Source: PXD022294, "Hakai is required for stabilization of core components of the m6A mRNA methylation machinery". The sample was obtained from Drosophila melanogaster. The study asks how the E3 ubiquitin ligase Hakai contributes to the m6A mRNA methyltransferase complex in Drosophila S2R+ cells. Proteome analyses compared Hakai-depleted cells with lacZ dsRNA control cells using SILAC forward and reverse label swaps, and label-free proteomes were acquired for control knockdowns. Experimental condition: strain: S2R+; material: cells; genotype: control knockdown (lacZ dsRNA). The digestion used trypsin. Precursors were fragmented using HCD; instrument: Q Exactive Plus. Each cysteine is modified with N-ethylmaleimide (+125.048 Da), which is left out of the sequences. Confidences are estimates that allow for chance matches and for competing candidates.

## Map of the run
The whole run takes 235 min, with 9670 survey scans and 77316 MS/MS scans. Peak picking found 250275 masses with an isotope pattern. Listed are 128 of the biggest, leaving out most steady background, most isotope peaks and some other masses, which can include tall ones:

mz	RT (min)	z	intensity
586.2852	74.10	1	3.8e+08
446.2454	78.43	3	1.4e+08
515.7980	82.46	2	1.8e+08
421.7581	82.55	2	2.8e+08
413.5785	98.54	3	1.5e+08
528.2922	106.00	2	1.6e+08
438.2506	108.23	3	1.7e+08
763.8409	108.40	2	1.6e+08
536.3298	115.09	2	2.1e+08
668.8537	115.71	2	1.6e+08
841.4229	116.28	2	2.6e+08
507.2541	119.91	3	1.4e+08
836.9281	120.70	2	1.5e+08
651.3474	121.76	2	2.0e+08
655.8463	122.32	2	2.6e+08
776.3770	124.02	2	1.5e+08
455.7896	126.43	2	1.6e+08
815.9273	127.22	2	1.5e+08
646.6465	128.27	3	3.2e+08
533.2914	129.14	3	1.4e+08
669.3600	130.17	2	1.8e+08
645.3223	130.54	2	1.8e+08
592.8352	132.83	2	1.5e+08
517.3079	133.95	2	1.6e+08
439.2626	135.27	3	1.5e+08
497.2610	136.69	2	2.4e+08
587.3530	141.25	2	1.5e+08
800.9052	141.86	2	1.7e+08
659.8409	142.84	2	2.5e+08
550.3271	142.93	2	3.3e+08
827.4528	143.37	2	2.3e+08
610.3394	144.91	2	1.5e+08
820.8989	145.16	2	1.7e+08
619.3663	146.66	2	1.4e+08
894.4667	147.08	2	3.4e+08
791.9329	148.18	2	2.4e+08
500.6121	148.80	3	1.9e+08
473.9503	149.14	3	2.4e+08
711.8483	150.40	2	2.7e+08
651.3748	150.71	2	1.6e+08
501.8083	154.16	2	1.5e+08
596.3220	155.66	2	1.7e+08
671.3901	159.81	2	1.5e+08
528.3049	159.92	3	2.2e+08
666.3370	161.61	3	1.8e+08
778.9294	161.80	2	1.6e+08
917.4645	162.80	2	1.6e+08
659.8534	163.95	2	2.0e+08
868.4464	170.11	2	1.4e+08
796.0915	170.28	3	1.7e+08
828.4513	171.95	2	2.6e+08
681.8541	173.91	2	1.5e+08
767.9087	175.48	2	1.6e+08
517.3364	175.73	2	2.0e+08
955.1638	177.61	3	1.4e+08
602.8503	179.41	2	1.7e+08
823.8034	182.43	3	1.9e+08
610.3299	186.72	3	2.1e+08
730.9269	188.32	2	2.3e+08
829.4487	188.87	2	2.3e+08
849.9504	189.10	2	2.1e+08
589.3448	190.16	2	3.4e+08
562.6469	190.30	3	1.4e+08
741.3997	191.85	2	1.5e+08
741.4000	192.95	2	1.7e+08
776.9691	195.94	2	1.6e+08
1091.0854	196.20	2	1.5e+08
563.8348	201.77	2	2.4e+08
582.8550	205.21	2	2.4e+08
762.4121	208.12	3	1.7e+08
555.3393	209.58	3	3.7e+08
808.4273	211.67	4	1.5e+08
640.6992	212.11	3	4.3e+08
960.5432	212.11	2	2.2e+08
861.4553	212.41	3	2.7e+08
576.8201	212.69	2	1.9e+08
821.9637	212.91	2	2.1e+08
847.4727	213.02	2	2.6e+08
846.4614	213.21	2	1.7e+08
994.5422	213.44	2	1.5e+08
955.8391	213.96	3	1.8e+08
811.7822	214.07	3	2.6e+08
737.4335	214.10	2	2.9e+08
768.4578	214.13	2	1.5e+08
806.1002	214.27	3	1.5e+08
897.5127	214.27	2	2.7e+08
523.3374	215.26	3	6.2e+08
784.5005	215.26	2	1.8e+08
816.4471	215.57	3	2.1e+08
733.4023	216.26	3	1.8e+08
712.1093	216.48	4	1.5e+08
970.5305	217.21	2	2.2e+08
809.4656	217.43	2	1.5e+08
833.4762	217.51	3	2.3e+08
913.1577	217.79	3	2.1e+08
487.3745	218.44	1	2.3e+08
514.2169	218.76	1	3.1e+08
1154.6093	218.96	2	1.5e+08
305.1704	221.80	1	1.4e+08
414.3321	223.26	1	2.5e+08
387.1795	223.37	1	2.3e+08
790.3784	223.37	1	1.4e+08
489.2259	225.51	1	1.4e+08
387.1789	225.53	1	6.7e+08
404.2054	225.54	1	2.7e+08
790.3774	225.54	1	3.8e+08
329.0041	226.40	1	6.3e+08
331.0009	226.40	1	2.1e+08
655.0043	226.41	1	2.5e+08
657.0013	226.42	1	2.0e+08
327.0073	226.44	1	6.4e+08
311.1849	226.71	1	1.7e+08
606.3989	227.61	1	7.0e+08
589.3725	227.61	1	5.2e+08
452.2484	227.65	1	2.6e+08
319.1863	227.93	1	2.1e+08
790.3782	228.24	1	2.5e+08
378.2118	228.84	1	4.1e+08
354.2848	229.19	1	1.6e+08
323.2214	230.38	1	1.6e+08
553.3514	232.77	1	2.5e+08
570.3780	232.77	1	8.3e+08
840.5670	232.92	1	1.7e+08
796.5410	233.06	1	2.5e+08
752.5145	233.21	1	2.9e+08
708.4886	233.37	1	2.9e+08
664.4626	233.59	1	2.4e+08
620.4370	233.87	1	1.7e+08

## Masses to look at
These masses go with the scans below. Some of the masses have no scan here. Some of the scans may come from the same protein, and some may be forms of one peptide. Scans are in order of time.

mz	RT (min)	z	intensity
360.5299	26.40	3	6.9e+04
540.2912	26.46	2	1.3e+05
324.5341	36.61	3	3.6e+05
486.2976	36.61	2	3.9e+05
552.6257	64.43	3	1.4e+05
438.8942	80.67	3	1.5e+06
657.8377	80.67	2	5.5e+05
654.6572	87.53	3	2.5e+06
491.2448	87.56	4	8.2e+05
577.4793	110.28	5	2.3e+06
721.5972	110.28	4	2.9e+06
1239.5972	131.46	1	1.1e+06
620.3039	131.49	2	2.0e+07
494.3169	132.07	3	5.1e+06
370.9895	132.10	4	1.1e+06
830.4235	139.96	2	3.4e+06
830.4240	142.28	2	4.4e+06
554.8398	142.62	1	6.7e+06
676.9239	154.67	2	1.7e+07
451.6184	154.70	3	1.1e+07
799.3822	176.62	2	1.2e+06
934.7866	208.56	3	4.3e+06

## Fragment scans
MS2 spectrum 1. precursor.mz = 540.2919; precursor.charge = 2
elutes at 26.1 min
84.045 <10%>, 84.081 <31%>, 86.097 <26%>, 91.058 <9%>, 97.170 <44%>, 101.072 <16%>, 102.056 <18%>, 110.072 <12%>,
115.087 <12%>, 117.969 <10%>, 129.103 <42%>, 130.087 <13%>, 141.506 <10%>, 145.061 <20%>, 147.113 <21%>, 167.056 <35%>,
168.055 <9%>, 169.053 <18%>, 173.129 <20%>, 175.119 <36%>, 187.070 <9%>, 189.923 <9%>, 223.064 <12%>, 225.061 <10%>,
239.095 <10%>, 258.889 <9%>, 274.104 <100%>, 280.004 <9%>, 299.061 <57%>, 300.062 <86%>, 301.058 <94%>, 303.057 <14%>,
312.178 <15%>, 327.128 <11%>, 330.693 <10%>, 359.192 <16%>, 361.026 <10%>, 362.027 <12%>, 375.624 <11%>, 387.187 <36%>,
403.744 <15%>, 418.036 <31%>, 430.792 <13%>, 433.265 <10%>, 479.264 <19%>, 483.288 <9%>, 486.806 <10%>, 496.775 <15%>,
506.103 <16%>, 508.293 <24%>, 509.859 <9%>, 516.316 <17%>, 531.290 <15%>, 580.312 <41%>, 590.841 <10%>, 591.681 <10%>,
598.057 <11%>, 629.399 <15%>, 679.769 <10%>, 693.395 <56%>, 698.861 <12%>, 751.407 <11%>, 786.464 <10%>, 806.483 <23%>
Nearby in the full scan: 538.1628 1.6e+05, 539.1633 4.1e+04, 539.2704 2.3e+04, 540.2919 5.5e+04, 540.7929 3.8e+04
What it could be:
#1 SGEIITGM(ox)KK: almost certain, 99%
Protein: Paired amphipathic helix protein Sin3a (Sin3A, A0A0B4K765)
Assigned peaks: y1 +K = 147.113 | y4 +GM(ox)K = 479.264 | y5 +T = 580.312 | y6 +I = 693.395 | y7 +I = 806.483 | y7^2 = 403.744 | y9^2 +GE = 496.775 | b2 +SG = 145.061 | b3 +E = 274.104 | b4 +I = 387.187 | y1-H2O = 129.103 | y1-NH3 = 130.087 | y5-CH4SO = 516.316 | y6-CH4SO = 629.399 | a4 = 359.192 | p-CH4SO^2 = 508.293 | p-H2O^2 = 531.290 | E-H2O immonium = 84.045 | K-NH3 immonium = 84.081 | L/I immonium = 86.097 | E immonium = 102.056

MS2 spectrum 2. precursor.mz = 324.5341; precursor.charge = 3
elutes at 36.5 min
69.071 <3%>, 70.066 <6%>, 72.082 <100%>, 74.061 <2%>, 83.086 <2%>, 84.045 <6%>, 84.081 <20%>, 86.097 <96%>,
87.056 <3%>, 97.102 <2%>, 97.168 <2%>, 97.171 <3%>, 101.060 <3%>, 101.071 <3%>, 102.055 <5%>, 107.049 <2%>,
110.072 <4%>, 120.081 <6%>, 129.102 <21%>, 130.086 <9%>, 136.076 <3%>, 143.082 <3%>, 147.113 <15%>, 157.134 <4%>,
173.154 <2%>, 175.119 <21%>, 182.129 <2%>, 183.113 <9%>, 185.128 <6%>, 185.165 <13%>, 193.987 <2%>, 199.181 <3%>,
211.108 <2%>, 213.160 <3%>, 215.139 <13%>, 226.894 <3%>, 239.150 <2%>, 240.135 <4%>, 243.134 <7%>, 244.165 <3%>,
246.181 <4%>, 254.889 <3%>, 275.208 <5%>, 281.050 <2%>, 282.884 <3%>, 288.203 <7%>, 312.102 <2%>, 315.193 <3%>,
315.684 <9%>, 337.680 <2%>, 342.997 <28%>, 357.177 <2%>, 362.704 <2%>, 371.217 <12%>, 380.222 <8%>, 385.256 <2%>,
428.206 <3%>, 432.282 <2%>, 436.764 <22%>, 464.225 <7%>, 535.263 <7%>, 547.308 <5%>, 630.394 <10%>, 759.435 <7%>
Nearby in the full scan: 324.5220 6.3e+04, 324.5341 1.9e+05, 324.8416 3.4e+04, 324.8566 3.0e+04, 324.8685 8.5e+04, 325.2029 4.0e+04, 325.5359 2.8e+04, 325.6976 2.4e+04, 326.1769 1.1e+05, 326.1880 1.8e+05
What it could be:
#1 VLENLQKK: almost certain, 99%
Protein: Paired amphipathic helix protein Sin3a (Sin3A, A0A0B4K765)
Assigned peaks: y1 +K = 147.113 | y1^2 = 74.061 | y2 +K = 275.208 | y5 +NLQ = 630.394 | y6 +E = 759.435 | y6^2 = 380.222 | y7^2 +L = 436.764 | b2 +VL = 213.160 | y1-H2O = 129.102 | y1-NH3 = 130.086 | y3-H2O = 385.256 | y6-H2O^2 = 371.217 | a2 = 185.165 | int. LE-CO = 215.139 | int. LE = 243.134 | int. LEN = 357.177 | V immonium = 72.082 | E-H2O immonium = 84.045 | K-NH3 immonium = 84.081 | L/I immonium = 86.097 | N immonium = 87.056 | Q immonium = 101.071 | E immonium = 102.055

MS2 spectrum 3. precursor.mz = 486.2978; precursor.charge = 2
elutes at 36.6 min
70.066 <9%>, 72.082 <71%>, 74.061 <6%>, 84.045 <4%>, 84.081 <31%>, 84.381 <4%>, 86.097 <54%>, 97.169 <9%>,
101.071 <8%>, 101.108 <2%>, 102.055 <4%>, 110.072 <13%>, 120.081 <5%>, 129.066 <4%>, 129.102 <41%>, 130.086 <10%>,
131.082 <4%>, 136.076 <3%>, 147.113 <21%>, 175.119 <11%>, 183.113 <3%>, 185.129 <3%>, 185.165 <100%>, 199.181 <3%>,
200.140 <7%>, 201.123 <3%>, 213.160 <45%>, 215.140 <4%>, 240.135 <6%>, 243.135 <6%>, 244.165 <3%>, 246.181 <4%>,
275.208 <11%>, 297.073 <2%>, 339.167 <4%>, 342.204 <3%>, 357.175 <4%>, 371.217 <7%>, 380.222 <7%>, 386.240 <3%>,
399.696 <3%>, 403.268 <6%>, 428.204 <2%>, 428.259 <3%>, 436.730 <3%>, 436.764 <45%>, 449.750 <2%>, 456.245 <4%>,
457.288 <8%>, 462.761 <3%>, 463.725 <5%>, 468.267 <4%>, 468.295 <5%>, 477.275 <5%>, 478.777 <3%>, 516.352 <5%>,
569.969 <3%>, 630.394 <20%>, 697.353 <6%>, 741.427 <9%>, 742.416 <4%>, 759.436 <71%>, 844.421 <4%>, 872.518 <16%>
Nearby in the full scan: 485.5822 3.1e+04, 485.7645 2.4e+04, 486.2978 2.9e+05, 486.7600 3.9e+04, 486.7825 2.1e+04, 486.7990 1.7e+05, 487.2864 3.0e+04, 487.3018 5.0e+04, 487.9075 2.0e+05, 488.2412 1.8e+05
Same neutral mass as scan 2, in a different charge state and at about the same time. Recurring here: that scan's b2, y1, y2, y5, y6, y6^2 and y7^2.
What it could be:
#1 VLENLQKK: almost certain, 99%
Protein: Paired amphipathic helix protein Sin3a (Sin3A, A0A0B4K765)
Assigned peaks: y1 +K = 147.113 | y2 +K = 275.208 | y3 +Q = 403.268 | y4 +L = 516.352 | y5 +N = 630.394 | y6 +E = 759.436 | y6^2 = 380.222 | y7 +L = 872.518 | y7^2 = 436.764 | b2 +VL = 213.160 | b3 +E = 342.204 | b4 +N = 456.245 | y1-H2O = 129.102 | y1-NH3 = 130.086 | y3-NH3 = 386.240 | y6-H2O = 741.427 | y6-NH3 = 742.416 | y6-H2O^2 = 371.217 | a2 = 185.165 | int. LE-CO = 215.140 | int. LE = 243.135 | int. LEN-H2O = 339.167 | int. LEN = 357.175 | V immonium = 72.082 | E-H2O immonium = 84.045 | K-NH3 immonium = 84.081 | L/I immonium = 86.097 | Q immonium = 101.071 | K immonium = 101.108 | E immonium = 102.055

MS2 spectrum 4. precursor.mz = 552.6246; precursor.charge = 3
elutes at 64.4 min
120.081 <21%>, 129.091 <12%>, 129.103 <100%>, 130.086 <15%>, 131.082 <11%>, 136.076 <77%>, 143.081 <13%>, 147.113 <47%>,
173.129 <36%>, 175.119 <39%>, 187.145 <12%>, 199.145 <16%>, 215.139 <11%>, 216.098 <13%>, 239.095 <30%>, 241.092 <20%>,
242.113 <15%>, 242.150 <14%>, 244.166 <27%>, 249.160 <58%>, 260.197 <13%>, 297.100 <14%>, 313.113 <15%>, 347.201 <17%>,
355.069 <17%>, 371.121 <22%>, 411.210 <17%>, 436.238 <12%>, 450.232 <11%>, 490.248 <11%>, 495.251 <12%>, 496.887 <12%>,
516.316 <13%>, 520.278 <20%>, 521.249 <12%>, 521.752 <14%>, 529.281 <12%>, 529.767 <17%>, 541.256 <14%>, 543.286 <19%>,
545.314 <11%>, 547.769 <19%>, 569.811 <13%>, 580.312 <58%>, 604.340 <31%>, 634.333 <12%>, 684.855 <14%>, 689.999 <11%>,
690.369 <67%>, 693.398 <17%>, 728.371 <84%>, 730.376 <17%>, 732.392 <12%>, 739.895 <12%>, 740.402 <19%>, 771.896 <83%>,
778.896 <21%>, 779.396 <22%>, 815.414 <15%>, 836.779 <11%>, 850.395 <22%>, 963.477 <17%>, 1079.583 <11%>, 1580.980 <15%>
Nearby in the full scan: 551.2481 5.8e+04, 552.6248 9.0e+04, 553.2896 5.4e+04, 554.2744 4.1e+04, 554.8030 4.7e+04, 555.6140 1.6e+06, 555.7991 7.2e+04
Against scan 1, the neutral mass is about 576.28 Da heavier. The peaks in common include scan 1's y1, y5 and y6. Moved by the same mass: that scan's b3 to 850.395 (b8 here), b4 to 963.477 (b9 here).
What it could be:
#1 IYGDKSGEIITGM(ox)KK: highly likely, 90%
Protein: Paired amphipathic helix protein Sin3a (Sin3A, A0A0B4K765)
Assigned peaks: y1 +K = 147.113 | y5 = 580.312 | y6 +I = 693.398 | y6^2 = 347.201 | y10 = 1079.583 | y11^2 +K = 604.340 | y13^2 +GD = 690.369 | y14^2 +Y = 771.896 | b8 = 850.395 | b9 +I = 963.477 | y1-H2O = 129.103 | y1-NH3 = 130.086 | y5-CH4SO = 516.316 | y14-CH4SO^2 = 739.895 | a2 = 249.160 | Y immonium = 136.076 | y14-CH4SO^2 M+1 = 740.402

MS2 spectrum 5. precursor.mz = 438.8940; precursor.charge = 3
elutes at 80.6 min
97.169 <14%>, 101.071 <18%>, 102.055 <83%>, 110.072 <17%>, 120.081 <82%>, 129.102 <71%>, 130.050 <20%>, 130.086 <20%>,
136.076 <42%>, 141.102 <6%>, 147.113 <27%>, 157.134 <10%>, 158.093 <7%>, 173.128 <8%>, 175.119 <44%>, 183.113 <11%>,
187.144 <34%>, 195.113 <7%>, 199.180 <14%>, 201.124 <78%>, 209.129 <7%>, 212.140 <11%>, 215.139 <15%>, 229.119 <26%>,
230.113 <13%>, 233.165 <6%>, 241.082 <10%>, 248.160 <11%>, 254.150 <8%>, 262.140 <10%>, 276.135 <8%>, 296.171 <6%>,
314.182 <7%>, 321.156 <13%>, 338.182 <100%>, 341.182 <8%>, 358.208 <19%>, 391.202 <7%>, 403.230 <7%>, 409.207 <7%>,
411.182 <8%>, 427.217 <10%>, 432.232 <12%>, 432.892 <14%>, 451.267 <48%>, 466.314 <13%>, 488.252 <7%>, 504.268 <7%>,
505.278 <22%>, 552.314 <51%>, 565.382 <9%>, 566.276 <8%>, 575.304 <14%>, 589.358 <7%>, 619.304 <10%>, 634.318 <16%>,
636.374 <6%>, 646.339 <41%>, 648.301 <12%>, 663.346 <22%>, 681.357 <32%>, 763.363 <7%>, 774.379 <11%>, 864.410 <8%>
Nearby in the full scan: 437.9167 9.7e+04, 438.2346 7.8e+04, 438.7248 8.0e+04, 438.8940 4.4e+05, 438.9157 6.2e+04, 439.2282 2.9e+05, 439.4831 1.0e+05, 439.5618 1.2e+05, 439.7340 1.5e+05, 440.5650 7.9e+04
What it could be:
#1 KTQFEETIYR: almost certain, 99%
Protein: Paired amphipathic helix protein Sin3a (Sin3A, A0A0B4K765)
Assigned peaks: y1 +R = 175.119 | y2 +Y = 338.182 | y3 +I = 451.267 | y4 +T = 552.314 | y5 +E = 681.357 | y5^2 = 341.182 | b3 +KTQ = 358.208 | b4 +F = 505.278 | b5 +E = 634.318 | b6 +E = 763.363 | b7 +T = 864.410 | y1-NH3 = 158.093 | y2-NH3 = 321.156 | y5-H2O = 663.346 | b2-H2O = 212.140 | b4-NH3 = 488.252 | p-H2O^3 = 432.892 | int. TI-CO = 187.144 | int. TI = 215.139 | int. TQ = 230.113 | int. QF = 276.135 | Q immonium = 101.071 | E immonium = 102.055 | F immonium = 120.081 | Y immonium = 136.076

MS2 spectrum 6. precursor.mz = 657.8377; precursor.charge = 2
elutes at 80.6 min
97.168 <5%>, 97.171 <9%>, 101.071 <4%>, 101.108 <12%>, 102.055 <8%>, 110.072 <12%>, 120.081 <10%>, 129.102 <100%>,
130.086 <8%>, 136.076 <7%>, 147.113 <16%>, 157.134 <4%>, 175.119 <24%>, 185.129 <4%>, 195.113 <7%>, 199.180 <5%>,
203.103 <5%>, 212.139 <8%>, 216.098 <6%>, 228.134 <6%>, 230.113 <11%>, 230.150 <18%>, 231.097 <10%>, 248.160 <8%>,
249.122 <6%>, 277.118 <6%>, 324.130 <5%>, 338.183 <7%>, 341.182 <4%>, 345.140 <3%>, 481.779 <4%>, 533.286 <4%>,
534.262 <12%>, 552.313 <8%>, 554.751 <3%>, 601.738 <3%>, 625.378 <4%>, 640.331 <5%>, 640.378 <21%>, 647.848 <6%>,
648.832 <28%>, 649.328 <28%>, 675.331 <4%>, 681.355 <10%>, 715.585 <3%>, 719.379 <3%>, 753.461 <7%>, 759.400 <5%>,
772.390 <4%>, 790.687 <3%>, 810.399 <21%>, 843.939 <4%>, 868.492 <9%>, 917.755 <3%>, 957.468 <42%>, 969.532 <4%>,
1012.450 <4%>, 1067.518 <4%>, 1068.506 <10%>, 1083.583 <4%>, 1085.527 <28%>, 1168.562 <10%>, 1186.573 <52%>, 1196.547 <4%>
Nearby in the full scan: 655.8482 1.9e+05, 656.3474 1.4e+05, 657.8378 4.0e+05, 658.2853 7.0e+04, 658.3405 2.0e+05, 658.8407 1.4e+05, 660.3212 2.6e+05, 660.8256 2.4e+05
The same neutral mass as scan 5, at another charge and at about the same time. Shared peaks include scan 5's y1, y2, y4, y5 and y5^2.
What it could be:
#1 KTQFEETIYR: almost certain, 99%
Protein: Paired amphipathic helix protein Sin3a (Sin3A, A0A0B4K765)
Assigned peaks: y1 +R = 175.119 | y2 +Y = 338.183 | y4 +TI = 552.313 | y5 +E = 681.355 | y5^2 = 341.182 | y6 +E = 810.399 | y7 +F = 957.468 | y8 +Q = 1085.527 | y9 +T = 1186.573 | b2 +KT = 230.150 | y8-H2O = 1067.518 | y8-NH3 = 1068.506 | y8-H2O^2 = 534.262 | y9-H2O = 1168.562 | b2-H2O = 212.139 | a1 = 101.108 | p-H2O^2 = 648.832 | p-NH3^2 = 649.328 | int. ET-CO = 203.103 | int. TQ = 230.113 | int. ET = 231.097 | int. FE-CO = 249.122 | int. FE = 277.118 | Q immonium = 101.071 | E immonium = 102.055 | F immonium = 120.081 | Y immonium = 136.076

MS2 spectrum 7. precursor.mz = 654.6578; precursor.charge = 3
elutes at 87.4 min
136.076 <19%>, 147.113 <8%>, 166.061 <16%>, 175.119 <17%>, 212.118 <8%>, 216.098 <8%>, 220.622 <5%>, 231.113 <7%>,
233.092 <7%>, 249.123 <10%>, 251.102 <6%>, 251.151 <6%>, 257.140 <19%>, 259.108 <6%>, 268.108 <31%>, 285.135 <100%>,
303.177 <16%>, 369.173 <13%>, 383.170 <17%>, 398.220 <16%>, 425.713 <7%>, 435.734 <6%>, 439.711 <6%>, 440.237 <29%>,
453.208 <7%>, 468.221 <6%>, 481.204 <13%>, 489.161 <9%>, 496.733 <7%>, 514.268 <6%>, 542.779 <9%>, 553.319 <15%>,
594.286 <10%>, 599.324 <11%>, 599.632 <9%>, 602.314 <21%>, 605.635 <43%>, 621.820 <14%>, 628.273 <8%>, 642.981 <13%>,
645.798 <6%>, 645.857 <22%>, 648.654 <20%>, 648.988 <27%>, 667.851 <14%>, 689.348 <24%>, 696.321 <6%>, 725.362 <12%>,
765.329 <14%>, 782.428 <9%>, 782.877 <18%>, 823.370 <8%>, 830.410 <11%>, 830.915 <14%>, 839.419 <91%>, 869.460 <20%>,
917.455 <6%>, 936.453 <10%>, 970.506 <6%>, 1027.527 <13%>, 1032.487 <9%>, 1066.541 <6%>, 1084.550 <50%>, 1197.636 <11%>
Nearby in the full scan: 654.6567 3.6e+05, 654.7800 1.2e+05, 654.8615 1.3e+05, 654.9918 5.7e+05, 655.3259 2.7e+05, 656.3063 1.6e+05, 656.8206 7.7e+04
What it could be:
#1 FHLDDHLGGTSQTIHQR: almost certain, 99%
Protein: Paired amphipathic helix protein Sin3a (Sin3A, A0A0B4K765)
Assigned peaks: y1 +R = 175.119 | y2 +Q = 303.177 | y3 +H = 440.237 | y3^2 = 220.622 | y4 +I = 553.319 | y6 +QT = 782.428 | y7 +S = 869.460 | y8 +T = 970.506 | y9 +G = 1027.527 | y9^2 = 514.268 | y10 +G = 1084.550 | y10^2 = 542.779 | y11 +L = 1197.636 | y11^2 = 599.324 | y12^2 +H = 667.851 | y13^2 +D = 725.362 | y14^2 +D = 782.877 | y15^2 +L = 839.419 | y16^3 +H = 605.635 | b2 +FH = 285.135 | b3 +L = 398.220 | b5 +DD = 628.273 | b6 +H = 765.329 | b6^2 = 383.170 | b7^2 +L = 439.711 | b8^2 +G = 468.221 | b9^2 +G = 496.733 | y10-H2O = 1066.541 | b12-H2O^2 = 645.798 | b13-H2O^2 = 696.321 | a2 = 257.140 | p-H2O^3 = 648.654 | p-NH3^3 = 648.988 | int. SQ = 216.098 | int. HL = 251.151 | int. HLDD = 481.204

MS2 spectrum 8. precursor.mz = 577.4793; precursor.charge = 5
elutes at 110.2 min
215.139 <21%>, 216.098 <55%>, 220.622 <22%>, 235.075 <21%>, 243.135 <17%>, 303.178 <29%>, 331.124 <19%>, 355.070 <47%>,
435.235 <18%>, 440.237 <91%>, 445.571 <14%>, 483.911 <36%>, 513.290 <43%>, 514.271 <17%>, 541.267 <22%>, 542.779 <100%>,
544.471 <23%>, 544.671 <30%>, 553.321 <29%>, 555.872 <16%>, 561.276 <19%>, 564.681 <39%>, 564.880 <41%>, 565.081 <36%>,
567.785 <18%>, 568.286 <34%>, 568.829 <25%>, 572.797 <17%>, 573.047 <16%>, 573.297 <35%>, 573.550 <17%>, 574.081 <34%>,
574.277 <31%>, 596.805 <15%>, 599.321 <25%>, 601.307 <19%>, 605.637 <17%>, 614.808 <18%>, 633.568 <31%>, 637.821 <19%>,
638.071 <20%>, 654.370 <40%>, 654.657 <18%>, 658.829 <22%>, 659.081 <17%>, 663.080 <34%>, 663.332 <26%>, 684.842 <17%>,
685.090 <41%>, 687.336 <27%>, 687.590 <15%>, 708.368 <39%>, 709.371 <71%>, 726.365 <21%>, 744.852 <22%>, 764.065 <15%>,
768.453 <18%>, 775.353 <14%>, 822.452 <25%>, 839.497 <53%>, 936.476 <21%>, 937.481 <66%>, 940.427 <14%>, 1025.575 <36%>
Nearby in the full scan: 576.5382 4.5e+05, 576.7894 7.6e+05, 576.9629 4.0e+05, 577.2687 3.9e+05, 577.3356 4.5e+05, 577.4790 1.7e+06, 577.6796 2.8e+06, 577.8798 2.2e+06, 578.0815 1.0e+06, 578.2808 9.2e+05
Compared with scan 7, this peptide measures about 921.41 Da heavier. Shared peaks include that scan's y2, y3, y3^2, y4, y9^2, y10^2, y11^2 and y16^3.
What it could be:
#1 M(ox)STEELSKFHLDDHLGGTSQTIHQR: almost certain, 99%
Protein: Paired amphipathic helix protein Sin3a (Sin3A, A0A0B4K765)
Assigned peaks: y2 +QR = 303.178 | y3 +H = 440.237 | y3^2 = 220.622 | y4 +I = 553.321 | y5 +T = 654.370 | y7^2 +SQ = 435.235 | y9^2 +GT = 514.271 | y10^2 +G = 542.779 | y11^2 +L = 599.321 | y12^3 +H = 445.571 | y13^3 +D = 483.911 | y16^3 +HLD = 605.637 | y17^3 +F = 654.657 | y19^3 +SK = 726.365 | y20^3 +L = 764.065 | b2 +M(ox)S = 235.075 | b13^2 = 775.353 | p-CH4SO^5 = 564.681 | p-NH3^5 = 574.081 | int. GGT = 216.098 | p-CH4SO^5 M+1 = 564.880 | p-CH4SO^5 M+2 = 565.081 | p-NH3^5 M+1 = 574.277

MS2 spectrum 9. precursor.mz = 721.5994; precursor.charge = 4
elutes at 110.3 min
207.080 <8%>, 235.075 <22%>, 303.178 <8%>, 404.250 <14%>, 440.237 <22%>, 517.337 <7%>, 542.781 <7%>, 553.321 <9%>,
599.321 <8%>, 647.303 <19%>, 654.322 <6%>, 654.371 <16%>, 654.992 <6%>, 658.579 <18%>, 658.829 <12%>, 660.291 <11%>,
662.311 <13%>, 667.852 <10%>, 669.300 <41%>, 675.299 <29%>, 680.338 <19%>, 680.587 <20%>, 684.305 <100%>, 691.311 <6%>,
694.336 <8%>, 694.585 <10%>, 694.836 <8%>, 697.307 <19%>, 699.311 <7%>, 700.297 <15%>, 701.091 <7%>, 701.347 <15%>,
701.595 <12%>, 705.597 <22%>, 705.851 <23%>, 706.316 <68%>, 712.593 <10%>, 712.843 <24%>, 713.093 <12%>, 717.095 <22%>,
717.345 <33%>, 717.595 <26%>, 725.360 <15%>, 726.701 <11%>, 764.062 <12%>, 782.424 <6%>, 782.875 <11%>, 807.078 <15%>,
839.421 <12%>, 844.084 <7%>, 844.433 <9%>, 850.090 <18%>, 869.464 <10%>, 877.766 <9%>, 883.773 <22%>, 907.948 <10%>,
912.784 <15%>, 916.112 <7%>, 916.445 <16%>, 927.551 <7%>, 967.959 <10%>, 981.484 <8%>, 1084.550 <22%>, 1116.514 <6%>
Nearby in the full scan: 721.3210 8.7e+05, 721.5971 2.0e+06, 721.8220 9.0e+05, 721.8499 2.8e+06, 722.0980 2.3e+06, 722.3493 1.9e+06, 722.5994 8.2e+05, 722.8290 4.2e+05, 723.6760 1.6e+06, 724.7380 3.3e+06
The same neutral mass as scan 8, at another charge and at about the same time. Recurring here: scan 8's b2, y2, y3, y4, y5, y10^2, y11^2 and y20^3.
What it could be:
#1 M(ox)STEELSKFHLDDHLGGTSQTIHQR: almost certain, 99%
Protein: Paired amphipathic helix protein Sin3a (Sin3A, A0A0B4K765)
Assigned peaks: y2 +QR = 303.178 | y3 +H = 440.237 | y4 +I = 553.321 | y5 +T = 654.371 | y6 +Q = 782.424 | y7 +S = 869.464 | y10 +GGT = 1084.550 | y10^2 = 542.781 | y11^2 +L = 599.321 | y12^2 +H = 667.852 | y13^2 +D = 725.360 | y14^2 +D = 782.875 | y15^2 +L = 839.421 | y16^2 +H = 907.948 | y17^2 +F = 981.484 | y20^3 +LSK = 764.062 | y21^3 +E = 807.078 | y22^3 +E = 850.090 | y23^3 +T = 883.773 | y24^3 +S = 912.784 | b2 +M(ox)S = 235.075 | a2 = 207.080 | p-CH4SO^4 = 705.597 | p-H2O^4 = 717.095 | p-NH3^4 = 717.345 | p-CH4SO^4 M+1 = 705.851 | p-NH3^4 M+1 = 717.595

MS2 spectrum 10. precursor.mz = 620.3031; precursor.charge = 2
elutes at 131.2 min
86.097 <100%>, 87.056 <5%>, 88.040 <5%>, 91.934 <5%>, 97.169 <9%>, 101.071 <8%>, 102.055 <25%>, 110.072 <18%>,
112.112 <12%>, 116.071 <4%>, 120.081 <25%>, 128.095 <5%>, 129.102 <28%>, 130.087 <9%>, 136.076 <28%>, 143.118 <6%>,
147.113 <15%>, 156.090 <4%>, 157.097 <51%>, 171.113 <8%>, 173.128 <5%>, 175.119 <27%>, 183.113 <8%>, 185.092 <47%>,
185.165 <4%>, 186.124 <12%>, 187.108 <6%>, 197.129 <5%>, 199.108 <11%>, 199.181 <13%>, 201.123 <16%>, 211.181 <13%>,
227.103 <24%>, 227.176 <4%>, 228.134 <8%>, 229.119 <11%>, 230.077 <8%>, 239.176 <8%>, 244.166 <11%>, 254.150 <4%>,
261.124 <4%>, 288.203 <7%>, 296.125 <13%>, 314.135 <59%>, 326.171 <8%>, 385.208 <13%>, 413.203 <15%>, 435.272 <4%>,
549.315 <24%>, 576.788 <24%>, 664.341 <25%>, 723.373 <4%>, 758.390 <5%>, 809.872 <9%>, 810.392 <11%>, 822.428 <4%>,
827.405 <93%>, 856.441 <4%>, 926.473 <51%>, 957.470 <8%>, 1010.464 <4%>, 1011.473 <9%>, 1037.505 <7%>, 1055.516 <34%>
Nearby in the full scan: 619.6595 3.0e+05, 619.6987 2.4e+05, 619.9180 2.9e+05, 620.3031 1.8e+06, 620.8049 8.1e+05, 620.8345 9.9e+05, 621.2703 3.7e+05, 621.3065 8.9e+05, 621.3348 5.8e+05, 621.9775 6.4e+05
What it could be:
#1 SPEVYDNFLR: almost certain, 99%
Protein: Paired amphipathic helix protein Sin3a (Sin3A, A0A0B4K765)
Assigned peaks: y1 +R = 175.119 | y2 +L = 288.203 | y3 +F = 435.272 | y4 +N = 549.315 | y5 +D = 664.341 | y6 +Y = 827.405 | y7 +V = 926.473 | y8 +E = 1055.516 | y9^2 +P = 576.788 | b2 +SP = 185.092 | b3 +E = 314.135 | b4 +V = 413.203 | y8-H2O = 1037.505 | b3-H2O = 296.125 | a2 = 157.097 | a4 = 385.208 | int. PE-CO = 199.108 | int. EV-CO = 201.123 | int. PE = 227.103 | int. EV = 229.119 | int. DN = 230.077 | int. PEV = 326.171 | L/I immonium = 86.097 | N immonium = 87.056 | D immonium = 88.040 | E immonium = 102.055 | F immonium = 120.081 | Y immonium = 136.076

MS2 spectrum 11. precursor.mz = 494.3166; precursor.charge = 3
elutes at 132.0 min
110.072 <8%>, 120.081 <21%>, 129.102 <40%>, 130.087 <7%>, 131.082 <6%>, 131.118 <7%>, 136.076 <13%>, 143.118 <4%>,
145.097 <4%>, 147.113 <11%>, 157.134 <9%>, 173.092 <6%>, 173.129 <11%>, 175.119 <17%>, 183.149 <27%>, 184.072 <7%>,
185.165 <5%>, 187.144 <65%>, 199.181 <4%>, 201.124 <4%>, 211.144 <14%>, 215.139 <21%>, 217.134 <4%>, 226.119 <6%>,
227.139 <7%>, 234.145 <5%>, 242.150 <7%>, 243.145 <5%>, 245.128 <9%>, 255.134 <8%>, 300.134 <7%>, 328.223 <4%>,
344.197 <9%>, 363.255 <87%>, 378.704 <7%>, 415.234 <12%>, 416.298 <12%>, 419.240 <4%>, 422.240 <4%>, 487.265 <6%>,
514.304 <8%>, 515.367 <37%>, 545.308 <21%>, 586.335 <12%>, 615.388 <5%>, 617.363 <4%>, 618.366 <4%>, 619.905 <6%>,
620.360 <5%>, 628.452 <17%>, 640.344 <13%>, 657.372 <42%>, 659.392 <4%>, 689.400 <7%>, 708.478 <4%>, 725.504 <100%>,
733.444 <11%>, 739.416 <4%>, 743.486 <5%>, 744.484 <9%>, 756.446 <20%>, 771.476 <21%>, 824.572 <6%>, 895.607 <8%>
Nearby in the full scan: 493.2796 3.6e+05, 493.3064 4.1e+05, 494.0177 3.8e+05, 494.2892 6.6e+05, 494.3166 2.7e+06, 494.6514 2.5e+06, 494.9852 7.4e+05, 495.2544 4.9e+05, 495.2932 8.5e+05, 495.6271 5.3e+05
What it could be:
#1 KNPFVAVPIVLKR: almost certain, 99%
Protein: Paired amphipathic helix protein Sin3a (Sin3A, A0A0B4K765)
Assigned peaks: y1 +R = 175.119 | y3 +LK = 416.298 | y4 +V = 515.367 | y5 +I = 628.452 | y6 +P = 725.504 | y6^2 = 363.255 | y7 +V = 824.572 | y8 +A = 895.607 | y11^2 +PFV = 619.905 | b2 +KN = 243.145 | b4 +PF = 487.265 | b5 +V = 586.335 | b6 +A = 657.372 | b7 +V = 756.446 | y6-NH3 = 708.478 | b2-NH3 = 226.119 | b6-NH3 = 640.344 | b7-NH3 = 739.416 | int. PI-CO = 183.149 | int. PI = 211.144 | int. PF-CO = 217.134 | int. PF = 245.128 | int. PFV = 344.197 | int. PFVA = 415.234 | int. PFVAV = 514.304 | F immonium = 120.081

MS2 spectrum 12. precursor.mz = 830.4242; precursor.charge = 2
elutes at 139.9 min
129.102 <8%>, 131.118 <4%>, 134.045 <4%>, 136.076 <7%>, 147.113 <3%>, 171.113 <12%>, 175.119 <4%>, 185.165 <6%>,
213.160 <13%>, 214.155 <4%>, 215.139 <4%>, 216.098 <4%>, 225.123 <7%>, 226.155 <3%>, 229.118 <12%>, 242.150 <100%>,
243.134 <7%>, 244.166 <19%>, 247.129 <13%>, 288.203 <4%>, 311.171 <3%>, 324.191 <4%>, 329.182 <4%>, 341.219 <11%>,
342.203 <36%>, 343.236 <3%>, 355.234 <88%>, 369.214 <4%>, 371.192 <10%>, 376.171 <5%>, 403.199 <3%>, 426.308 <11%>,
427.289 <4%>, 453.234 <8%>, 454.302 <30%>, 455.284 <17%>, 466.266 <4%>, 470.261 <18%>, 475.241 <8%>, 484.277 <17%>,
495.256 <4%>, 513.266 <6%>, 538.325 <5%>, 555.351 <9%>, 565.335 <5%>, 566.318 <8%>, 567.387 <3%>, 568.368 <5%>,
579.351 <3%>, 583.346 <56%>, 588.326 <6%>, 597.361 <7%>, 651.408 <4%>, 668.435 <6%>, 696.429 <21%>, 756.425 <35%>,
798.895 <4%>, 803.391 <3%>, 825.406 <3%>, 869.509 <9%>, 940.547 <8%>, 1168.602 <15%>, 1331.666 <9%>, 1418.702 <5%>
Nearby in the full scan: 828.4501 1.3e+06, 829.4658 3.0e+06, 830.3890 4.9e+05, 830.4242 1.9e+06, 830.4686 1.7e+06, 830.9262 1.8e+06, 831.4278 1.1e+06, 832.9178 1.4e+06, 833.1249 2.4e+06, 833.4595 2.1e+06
What it could be:
#1 LGASYCALPQSTVPK: almost certain, 99%
Protein: Paired amphipathic helix protein Sin3a (Sin3A, A0A0B4K765)
Assigned peaks: y1 +K = 147.113 | y2 +P = 244.166 | y3 +V = 343.236 | y7 = 756.425 | y8 +L = 869.509 | y9 +A = 940.547 | y10 +C = 1168.602 | y11 +Y = 1331.666 | y12 +S = 1418.702 | b2 +LG = 171.113 | b3 +A = 242.150 | b4 +S = 329.182 | y1-H2O = 129.102 | y2-H2O = 226.155 | b4-H2O = 311.171 | a3 = 214.155 | int. GAS = 216.098 | int. PQSTV = 513.266 | Y immonium = 136.076

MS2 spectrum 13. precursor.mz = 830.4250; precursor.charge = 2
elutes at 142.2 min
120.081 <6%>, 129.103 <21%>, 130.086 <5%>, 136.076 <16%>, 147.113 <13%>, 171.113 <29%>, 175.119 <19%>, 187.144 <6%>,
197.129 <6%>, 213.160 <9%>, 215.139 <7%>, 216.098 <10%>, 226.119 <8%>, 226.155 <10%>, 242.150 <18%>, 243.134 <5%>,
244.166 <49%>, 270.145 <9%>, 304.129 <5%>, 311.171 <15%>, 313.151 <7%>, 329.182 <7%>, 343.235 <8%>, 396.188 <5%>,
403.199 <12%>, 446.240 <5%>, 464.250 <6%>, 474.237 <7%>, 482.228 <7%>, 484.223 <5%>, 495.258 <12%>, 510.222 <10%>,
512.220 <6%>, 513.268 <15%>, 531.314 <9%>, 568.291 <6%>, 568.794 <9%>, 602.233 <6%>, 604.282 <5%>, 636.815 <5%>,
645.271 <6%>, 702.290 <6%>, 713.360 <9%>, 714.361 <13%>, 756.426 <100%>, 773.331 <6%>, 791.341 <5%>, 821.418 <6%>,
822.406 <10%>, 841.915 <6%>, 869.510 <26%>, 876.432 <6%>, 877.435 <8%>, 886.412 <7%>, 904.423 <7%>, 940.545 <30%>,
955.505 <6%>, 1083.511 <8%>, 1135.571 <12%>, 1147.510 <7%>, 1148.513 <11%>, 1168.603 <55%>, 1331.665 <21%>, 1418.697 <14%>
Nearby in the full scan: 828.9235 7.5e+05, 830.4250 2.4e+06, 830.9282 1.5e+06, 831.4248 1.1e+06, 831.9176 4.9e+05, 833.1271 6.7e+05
Same precursor as scan 12, but 2 min later. Shared peaks include scan 12's y2, y3, y7, y8, y9, y10, y11 and y12.
What it could be:
#1 LGASYCALPQSTVPK: almost certain, 99%
Protein: Paired amphipathic helix protein Sin3a (Sin3A, A0A0B4K765)
Assigned peaks: y1 +K = 147.113 | y2 +P = 244.166 | y3 +V = 343.235 | y5 +ST = 531.314 | y7 +PQ = 756.426 | y8 +L = 869.510 | y9 +A = 940.545 | y10 +C = 1168.603 | y11 +Y = 1331.665 | y12 +S = 1418.697 | b2 +LG = 171.113 | b3 +A = 242.150 | b4 +S = 329.182 | b7 +YCA = 791.341 | b8 +L = 904.423 | y1-H2O = 129.103 | y1-NH3 = 130.086 | y2-H2O = 226.155 | b4-H2O = 311.171 | b5-H2O = 474.237 | b6-H2O = 702.290 | b7-H2O = 773.331 | b8-H2O = 886.412 | a8 = 876.432 | p-H2O^2 = 821.418 | int. VP = 197.129 | int. QS = 216.098 | int. PQ = 226.119 | int. PQS = 313.151 | int. PQSTV = 513.268 | Y immonium = 136.076

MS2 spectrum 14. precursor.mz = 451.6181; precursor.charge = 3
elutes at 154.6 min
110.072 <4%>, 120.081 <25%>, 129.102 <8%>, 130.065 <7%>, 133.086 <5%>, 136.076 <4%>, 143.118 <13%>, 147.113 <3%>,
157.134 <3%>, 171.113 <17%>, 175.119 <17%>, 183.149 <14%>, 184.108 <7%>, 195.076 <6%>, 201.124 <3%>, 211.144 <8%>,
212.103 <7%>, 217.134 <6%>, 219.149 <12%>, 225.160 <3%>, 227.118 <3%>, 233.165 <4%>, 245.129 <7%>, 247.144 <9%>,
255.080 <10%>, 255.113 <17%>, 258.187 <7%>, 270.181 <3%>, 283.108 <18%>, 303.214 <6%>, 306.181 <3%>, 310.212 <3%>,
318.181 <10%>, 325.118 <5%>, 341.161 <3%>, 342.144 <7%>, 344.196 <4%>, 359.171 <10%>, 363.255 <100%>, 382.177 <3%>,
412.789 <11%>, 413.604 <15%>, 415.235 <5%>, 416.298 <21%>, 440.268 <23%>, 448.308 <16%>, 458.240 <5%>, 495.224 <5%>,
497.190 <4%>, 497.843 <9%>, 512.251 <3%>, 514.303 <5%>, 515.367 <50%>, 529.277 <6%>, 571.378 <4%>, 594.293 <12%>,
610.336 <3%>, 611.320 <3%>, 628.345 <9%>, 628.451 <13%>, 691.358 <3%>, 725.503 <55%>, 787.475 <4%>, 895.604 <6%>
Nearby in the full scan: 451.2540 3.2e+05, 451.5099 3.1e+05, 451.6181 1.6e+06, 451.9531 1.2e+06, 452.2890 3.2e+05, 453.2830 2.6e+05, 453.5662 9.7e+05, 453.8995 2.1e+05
Against scan 11, this peptide measures about 128.10 Da lighter. Shared peaks include scan 11's y1, y3, y4, y5, y6, y6^2 and y8. Shifted by that mass: scan 11's b4 to 359.171 (b3 here), b5 to 458.240 (b4 here), b6 to 529.277 (b5 here), b7 to 628.345 (b6 here).
What it could be:
#1 NPFVAVPIVLKR: almost certain, 99%
Protein: Paired amphipathic helix protein Sin3a (Sin3A, A0A0B4K765)
Assigned peaks: y1 +R = 175.119 | y2 +K = 303.214 | y3 +L = 416.298 | y4 +V = 515.367 | y4^2 = 258.187 | y5 +I = 628.451 | y6 +P = 725.503 | y6^2 = 363.255 | y7^2 +V = 412.789 | y8 +A = 895.604 | y8^2 = 448.308 | y9^2 +V = 497.843 | y10^2 +F = 571.378 | y11^3 +P = 413.604 | b2 +NP = 212.103 | b3 +F = 359.171 | b4 +V = 458.240 | b5 +A = 529.277 | b6 +V = 628.345 | b2-NH3 = 195.076 | b3-H2O = 341.161 | b3-NH3 = 342.144 | b5-NH3 = 512.251 | b6-H2O = 610.336 | b6-NH3 = 611.320 | a2 = 184.108 | int. VA-CO = 143.118 | int. VA = 171.113 | int. PI-CO = 183.149 | int. PI = 211.144 | int. PF-CO = 217.134 | int. FV-CO = 219.149 | int. PF = 245.129 | int. FV = 247.144 | int. VAV = 270.181 | int. VPI = 310.212 | int. FVA = 318.181 | int. PFV = 344.196 | int. PFVA = 415.235 | int. PFVAV = 514.303 | F immonium = 120.081

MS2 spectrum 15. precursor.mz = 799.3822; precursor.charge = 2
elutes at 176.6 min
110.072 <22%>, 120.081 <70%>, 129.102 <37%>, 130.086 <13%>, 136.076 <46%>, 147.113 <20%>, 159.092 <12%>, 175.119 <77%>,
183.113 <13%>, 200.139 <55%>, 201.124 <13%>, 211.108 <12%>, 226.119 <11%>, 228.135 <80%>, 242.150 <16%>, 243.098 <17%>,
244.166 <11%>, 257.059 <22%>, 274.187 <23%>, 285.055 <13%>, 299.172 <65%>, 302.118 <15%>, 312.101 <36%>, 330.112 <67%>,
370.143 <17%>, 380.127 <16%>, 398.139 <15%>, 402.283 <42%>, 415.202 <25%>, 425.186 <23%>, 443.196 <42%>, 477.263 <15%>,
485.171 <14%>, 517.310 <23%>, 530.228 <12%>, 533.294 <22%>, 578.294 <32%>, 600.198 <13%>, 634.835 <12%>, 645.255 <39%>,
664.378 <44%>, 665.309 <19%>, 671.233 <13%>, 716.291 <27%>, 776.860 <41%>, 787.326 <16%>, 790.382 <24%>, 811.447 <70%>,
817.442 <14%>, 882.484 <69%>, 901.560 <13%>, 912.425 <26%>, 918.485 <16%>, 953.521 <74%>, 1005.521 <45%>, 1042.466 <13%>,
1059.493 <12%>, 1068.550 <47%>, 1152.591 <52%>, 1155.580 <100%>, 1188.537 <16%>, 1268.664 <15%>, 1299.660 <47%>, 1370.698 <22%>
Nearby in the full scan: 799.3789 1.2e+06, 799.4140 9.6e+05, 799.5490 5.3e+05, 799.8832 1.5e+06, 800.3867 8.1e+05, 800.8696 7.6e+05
What it could be:
#1 CTISDAAFFDKVR: highly likely, 90%
Protein: Paired amphipathic helix protein Sin3a (Sin3A, A0A0B4K765)
Assigned peaks: y1 +R = 175.119 | y2 +V = 274.187 | y3 +K = 402.283 | y4 +D = 517.310 | y5 +F = 664.378 | y6 +F = 811.447 | y7 +A = 882.484 | y8 +A = 953.521 | y8^2 = 477.263 | y9 +D = 1068.550 | y10 +S = 1155.580 | y10^2 = 578.294 | y11 +I = 1268.664 | y11^2 = 634.835 | b2 +CT = 330.112 | b3 +I = 443.196 | b4 +S = 530.228 | b5 +D = 645.255 | b6 +A = 716.291 | b7 +A = 787.326 | b2-H2O = 312.101 | b3-H2O = 425.186 | a2 = 302.118 | a3 = 415.202 | p-H2O^2 = 790.382 | int. IS-H2O = 183.113 | int. IS = 201.124 | F immonium = 120.081

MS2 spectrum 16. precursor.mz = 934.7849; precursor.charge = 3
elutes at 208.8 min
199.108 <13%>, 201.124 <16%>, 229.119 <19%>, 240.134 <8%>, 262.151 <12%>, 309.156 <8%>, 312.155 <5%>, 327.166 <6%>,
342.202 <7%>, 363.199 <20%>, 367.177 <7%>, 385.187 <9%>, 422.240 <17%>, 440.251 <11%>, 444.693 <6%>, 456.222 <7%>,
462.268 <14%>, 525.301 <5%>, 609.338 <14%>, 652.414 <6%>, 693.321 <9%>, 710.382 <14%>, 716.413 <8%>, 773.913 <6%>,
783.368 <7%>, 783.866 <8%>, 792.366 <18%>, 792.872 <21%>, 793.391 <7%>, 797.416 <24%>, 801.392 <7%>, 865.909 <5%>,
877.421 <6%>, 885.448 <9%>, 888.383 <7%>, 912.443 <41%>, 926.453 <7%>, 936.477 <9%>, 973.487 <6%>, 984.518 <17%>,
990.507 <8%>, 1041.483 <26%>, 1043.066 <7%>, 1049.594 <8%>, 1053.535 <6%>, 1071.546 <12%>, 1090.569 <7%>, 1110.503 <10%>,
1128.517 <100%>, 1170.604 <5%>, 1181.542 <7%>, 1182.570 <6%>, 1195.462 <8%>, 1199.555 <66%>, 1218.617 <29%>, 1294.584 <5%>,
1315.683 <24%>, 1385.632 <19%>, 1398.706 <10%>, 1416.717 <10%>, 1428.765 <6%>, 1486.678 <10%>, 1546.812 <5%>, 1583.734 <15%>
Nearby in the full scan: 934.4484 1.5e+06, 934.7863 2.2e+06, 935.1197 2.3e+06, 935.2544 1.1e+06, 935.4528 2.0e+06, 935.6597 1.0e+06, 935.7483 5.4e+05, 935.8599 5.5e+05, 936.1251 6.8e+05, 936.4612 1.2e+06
What it could be:
#1 EVLNDKWVSFPTWASEDSTFVTSR via the M+1 peak: almost certain, 99%
Protein: Paired amphipathic helix protein Sin3a (Sin3A, A0A0B4K765)
Assigned peaks: y2 +SR = 262.151 | y3 +T = 363.199 | y4 +V = 462.268 | y5 +F = 609.338 | y6 +T = 710.382 | y7 +S = 797.416 | y8 +D = 912.443 | y9 +E = 1041.483 | y10 +S = 1128.517 | y11 +A = 1199.555 | y12 +W = 1385.632 | y12^2 = 693.321 | y13 +T = 1486.678 | y14 +P = 1583.734 | y14^2 = 792.366 | y15^2 +F = 865.909 | b2 +EV = 229.119 | b3 +L = 342.202 | b7 = 885.448 | b8 +V = 984.518 | b9 +S = 1071.546 | b10 +F = 1218.617 | b12 +PT = 1416.717 | y10-H2O = 1110.503 | y11-H2O = 1181.542 | y14-H2O^2 = 783.368 | b9-H2O = 1053.535 | b12-H2O = 1398.706 | b13-NH3^2 = 793.391 | a2 = 201.124 | int. PT = 199.108 | int. PTW-H2O = 367.177 | int. PTW = 385.187 | int. PTWA = 456.222 | y14-H2O^2 M+1 = 783.866 | y14^2 M+1 = 792.872

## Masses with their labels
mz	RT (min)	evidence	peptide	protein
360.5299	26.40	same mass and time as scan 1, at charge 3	SGEIITGM(ox)KK	Sin3A
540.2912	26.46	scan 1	SGEIITGM(ox)KK	Sin3A
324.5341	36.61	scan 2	VLENLQKK	Sin3A
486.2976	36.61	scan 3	VLENLQKK	Sin3A
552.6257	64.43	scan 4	IYGDKSGEIITGM(ox)KK	Sin3A
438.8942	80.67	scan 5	KTQFEETIYR	Sin3A
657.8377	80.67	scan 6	KTQFEETIYR	Sin3A
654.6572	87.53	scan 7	FHLDDHLGGTSQTIHQR	Sin3A
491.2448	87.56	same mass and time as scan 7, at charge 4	FHLDDHLGGTSQTIHQR	Sin3A
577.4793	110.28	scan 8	M(ox)STEELSKFHLDDHLGGTSQTIHQR	Sin3A
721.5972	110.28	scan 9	M(ox)STEELSKFHLDDHLGGTSQTIHQR	Sin3A
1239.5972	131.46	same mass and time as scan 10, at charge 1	SPEVYDNFLR	Sin3A
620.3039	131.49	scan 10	SPEVYDNFLR	Sin3A
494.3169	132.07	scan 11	KNPFVAVPIVLKR	Sin3A
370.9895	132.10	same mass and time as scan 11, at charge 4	KNPFVAVPIVLKR	Sin3A
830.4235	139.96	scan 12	LGASYCALPQSTVPK	Sin3A
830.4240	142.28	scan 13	LGASYCALPQSTVPK	Sin3A
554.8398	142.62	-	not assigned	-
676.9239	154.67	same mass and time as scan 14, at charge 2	NPFVAVPIVLKR	Sin3A
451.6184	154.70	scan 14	NPFVAVPIVLKR	Sin3A
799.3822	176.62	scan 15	CTISDAAFFDKVR	Sin3A
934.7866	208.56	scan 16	EVLNDKWVSFPTWASEDSTFVTSR via the M+1 peak	Sin3A

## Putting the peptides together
- Scans 1, 2, 3, 4, 5, 6, 7, 8, 9, 10, 11, 12, 13, 14, 15 and 16: 12 peptides of Paired amphipathic helix protein Sin3a (Sin3A, A0A0B4K765). These scans cover residues 917-929, 934-943, 1036-1050, 1061-1094, 1119-1126, 1130-1154 and 1159-1185 of its 2066 residues.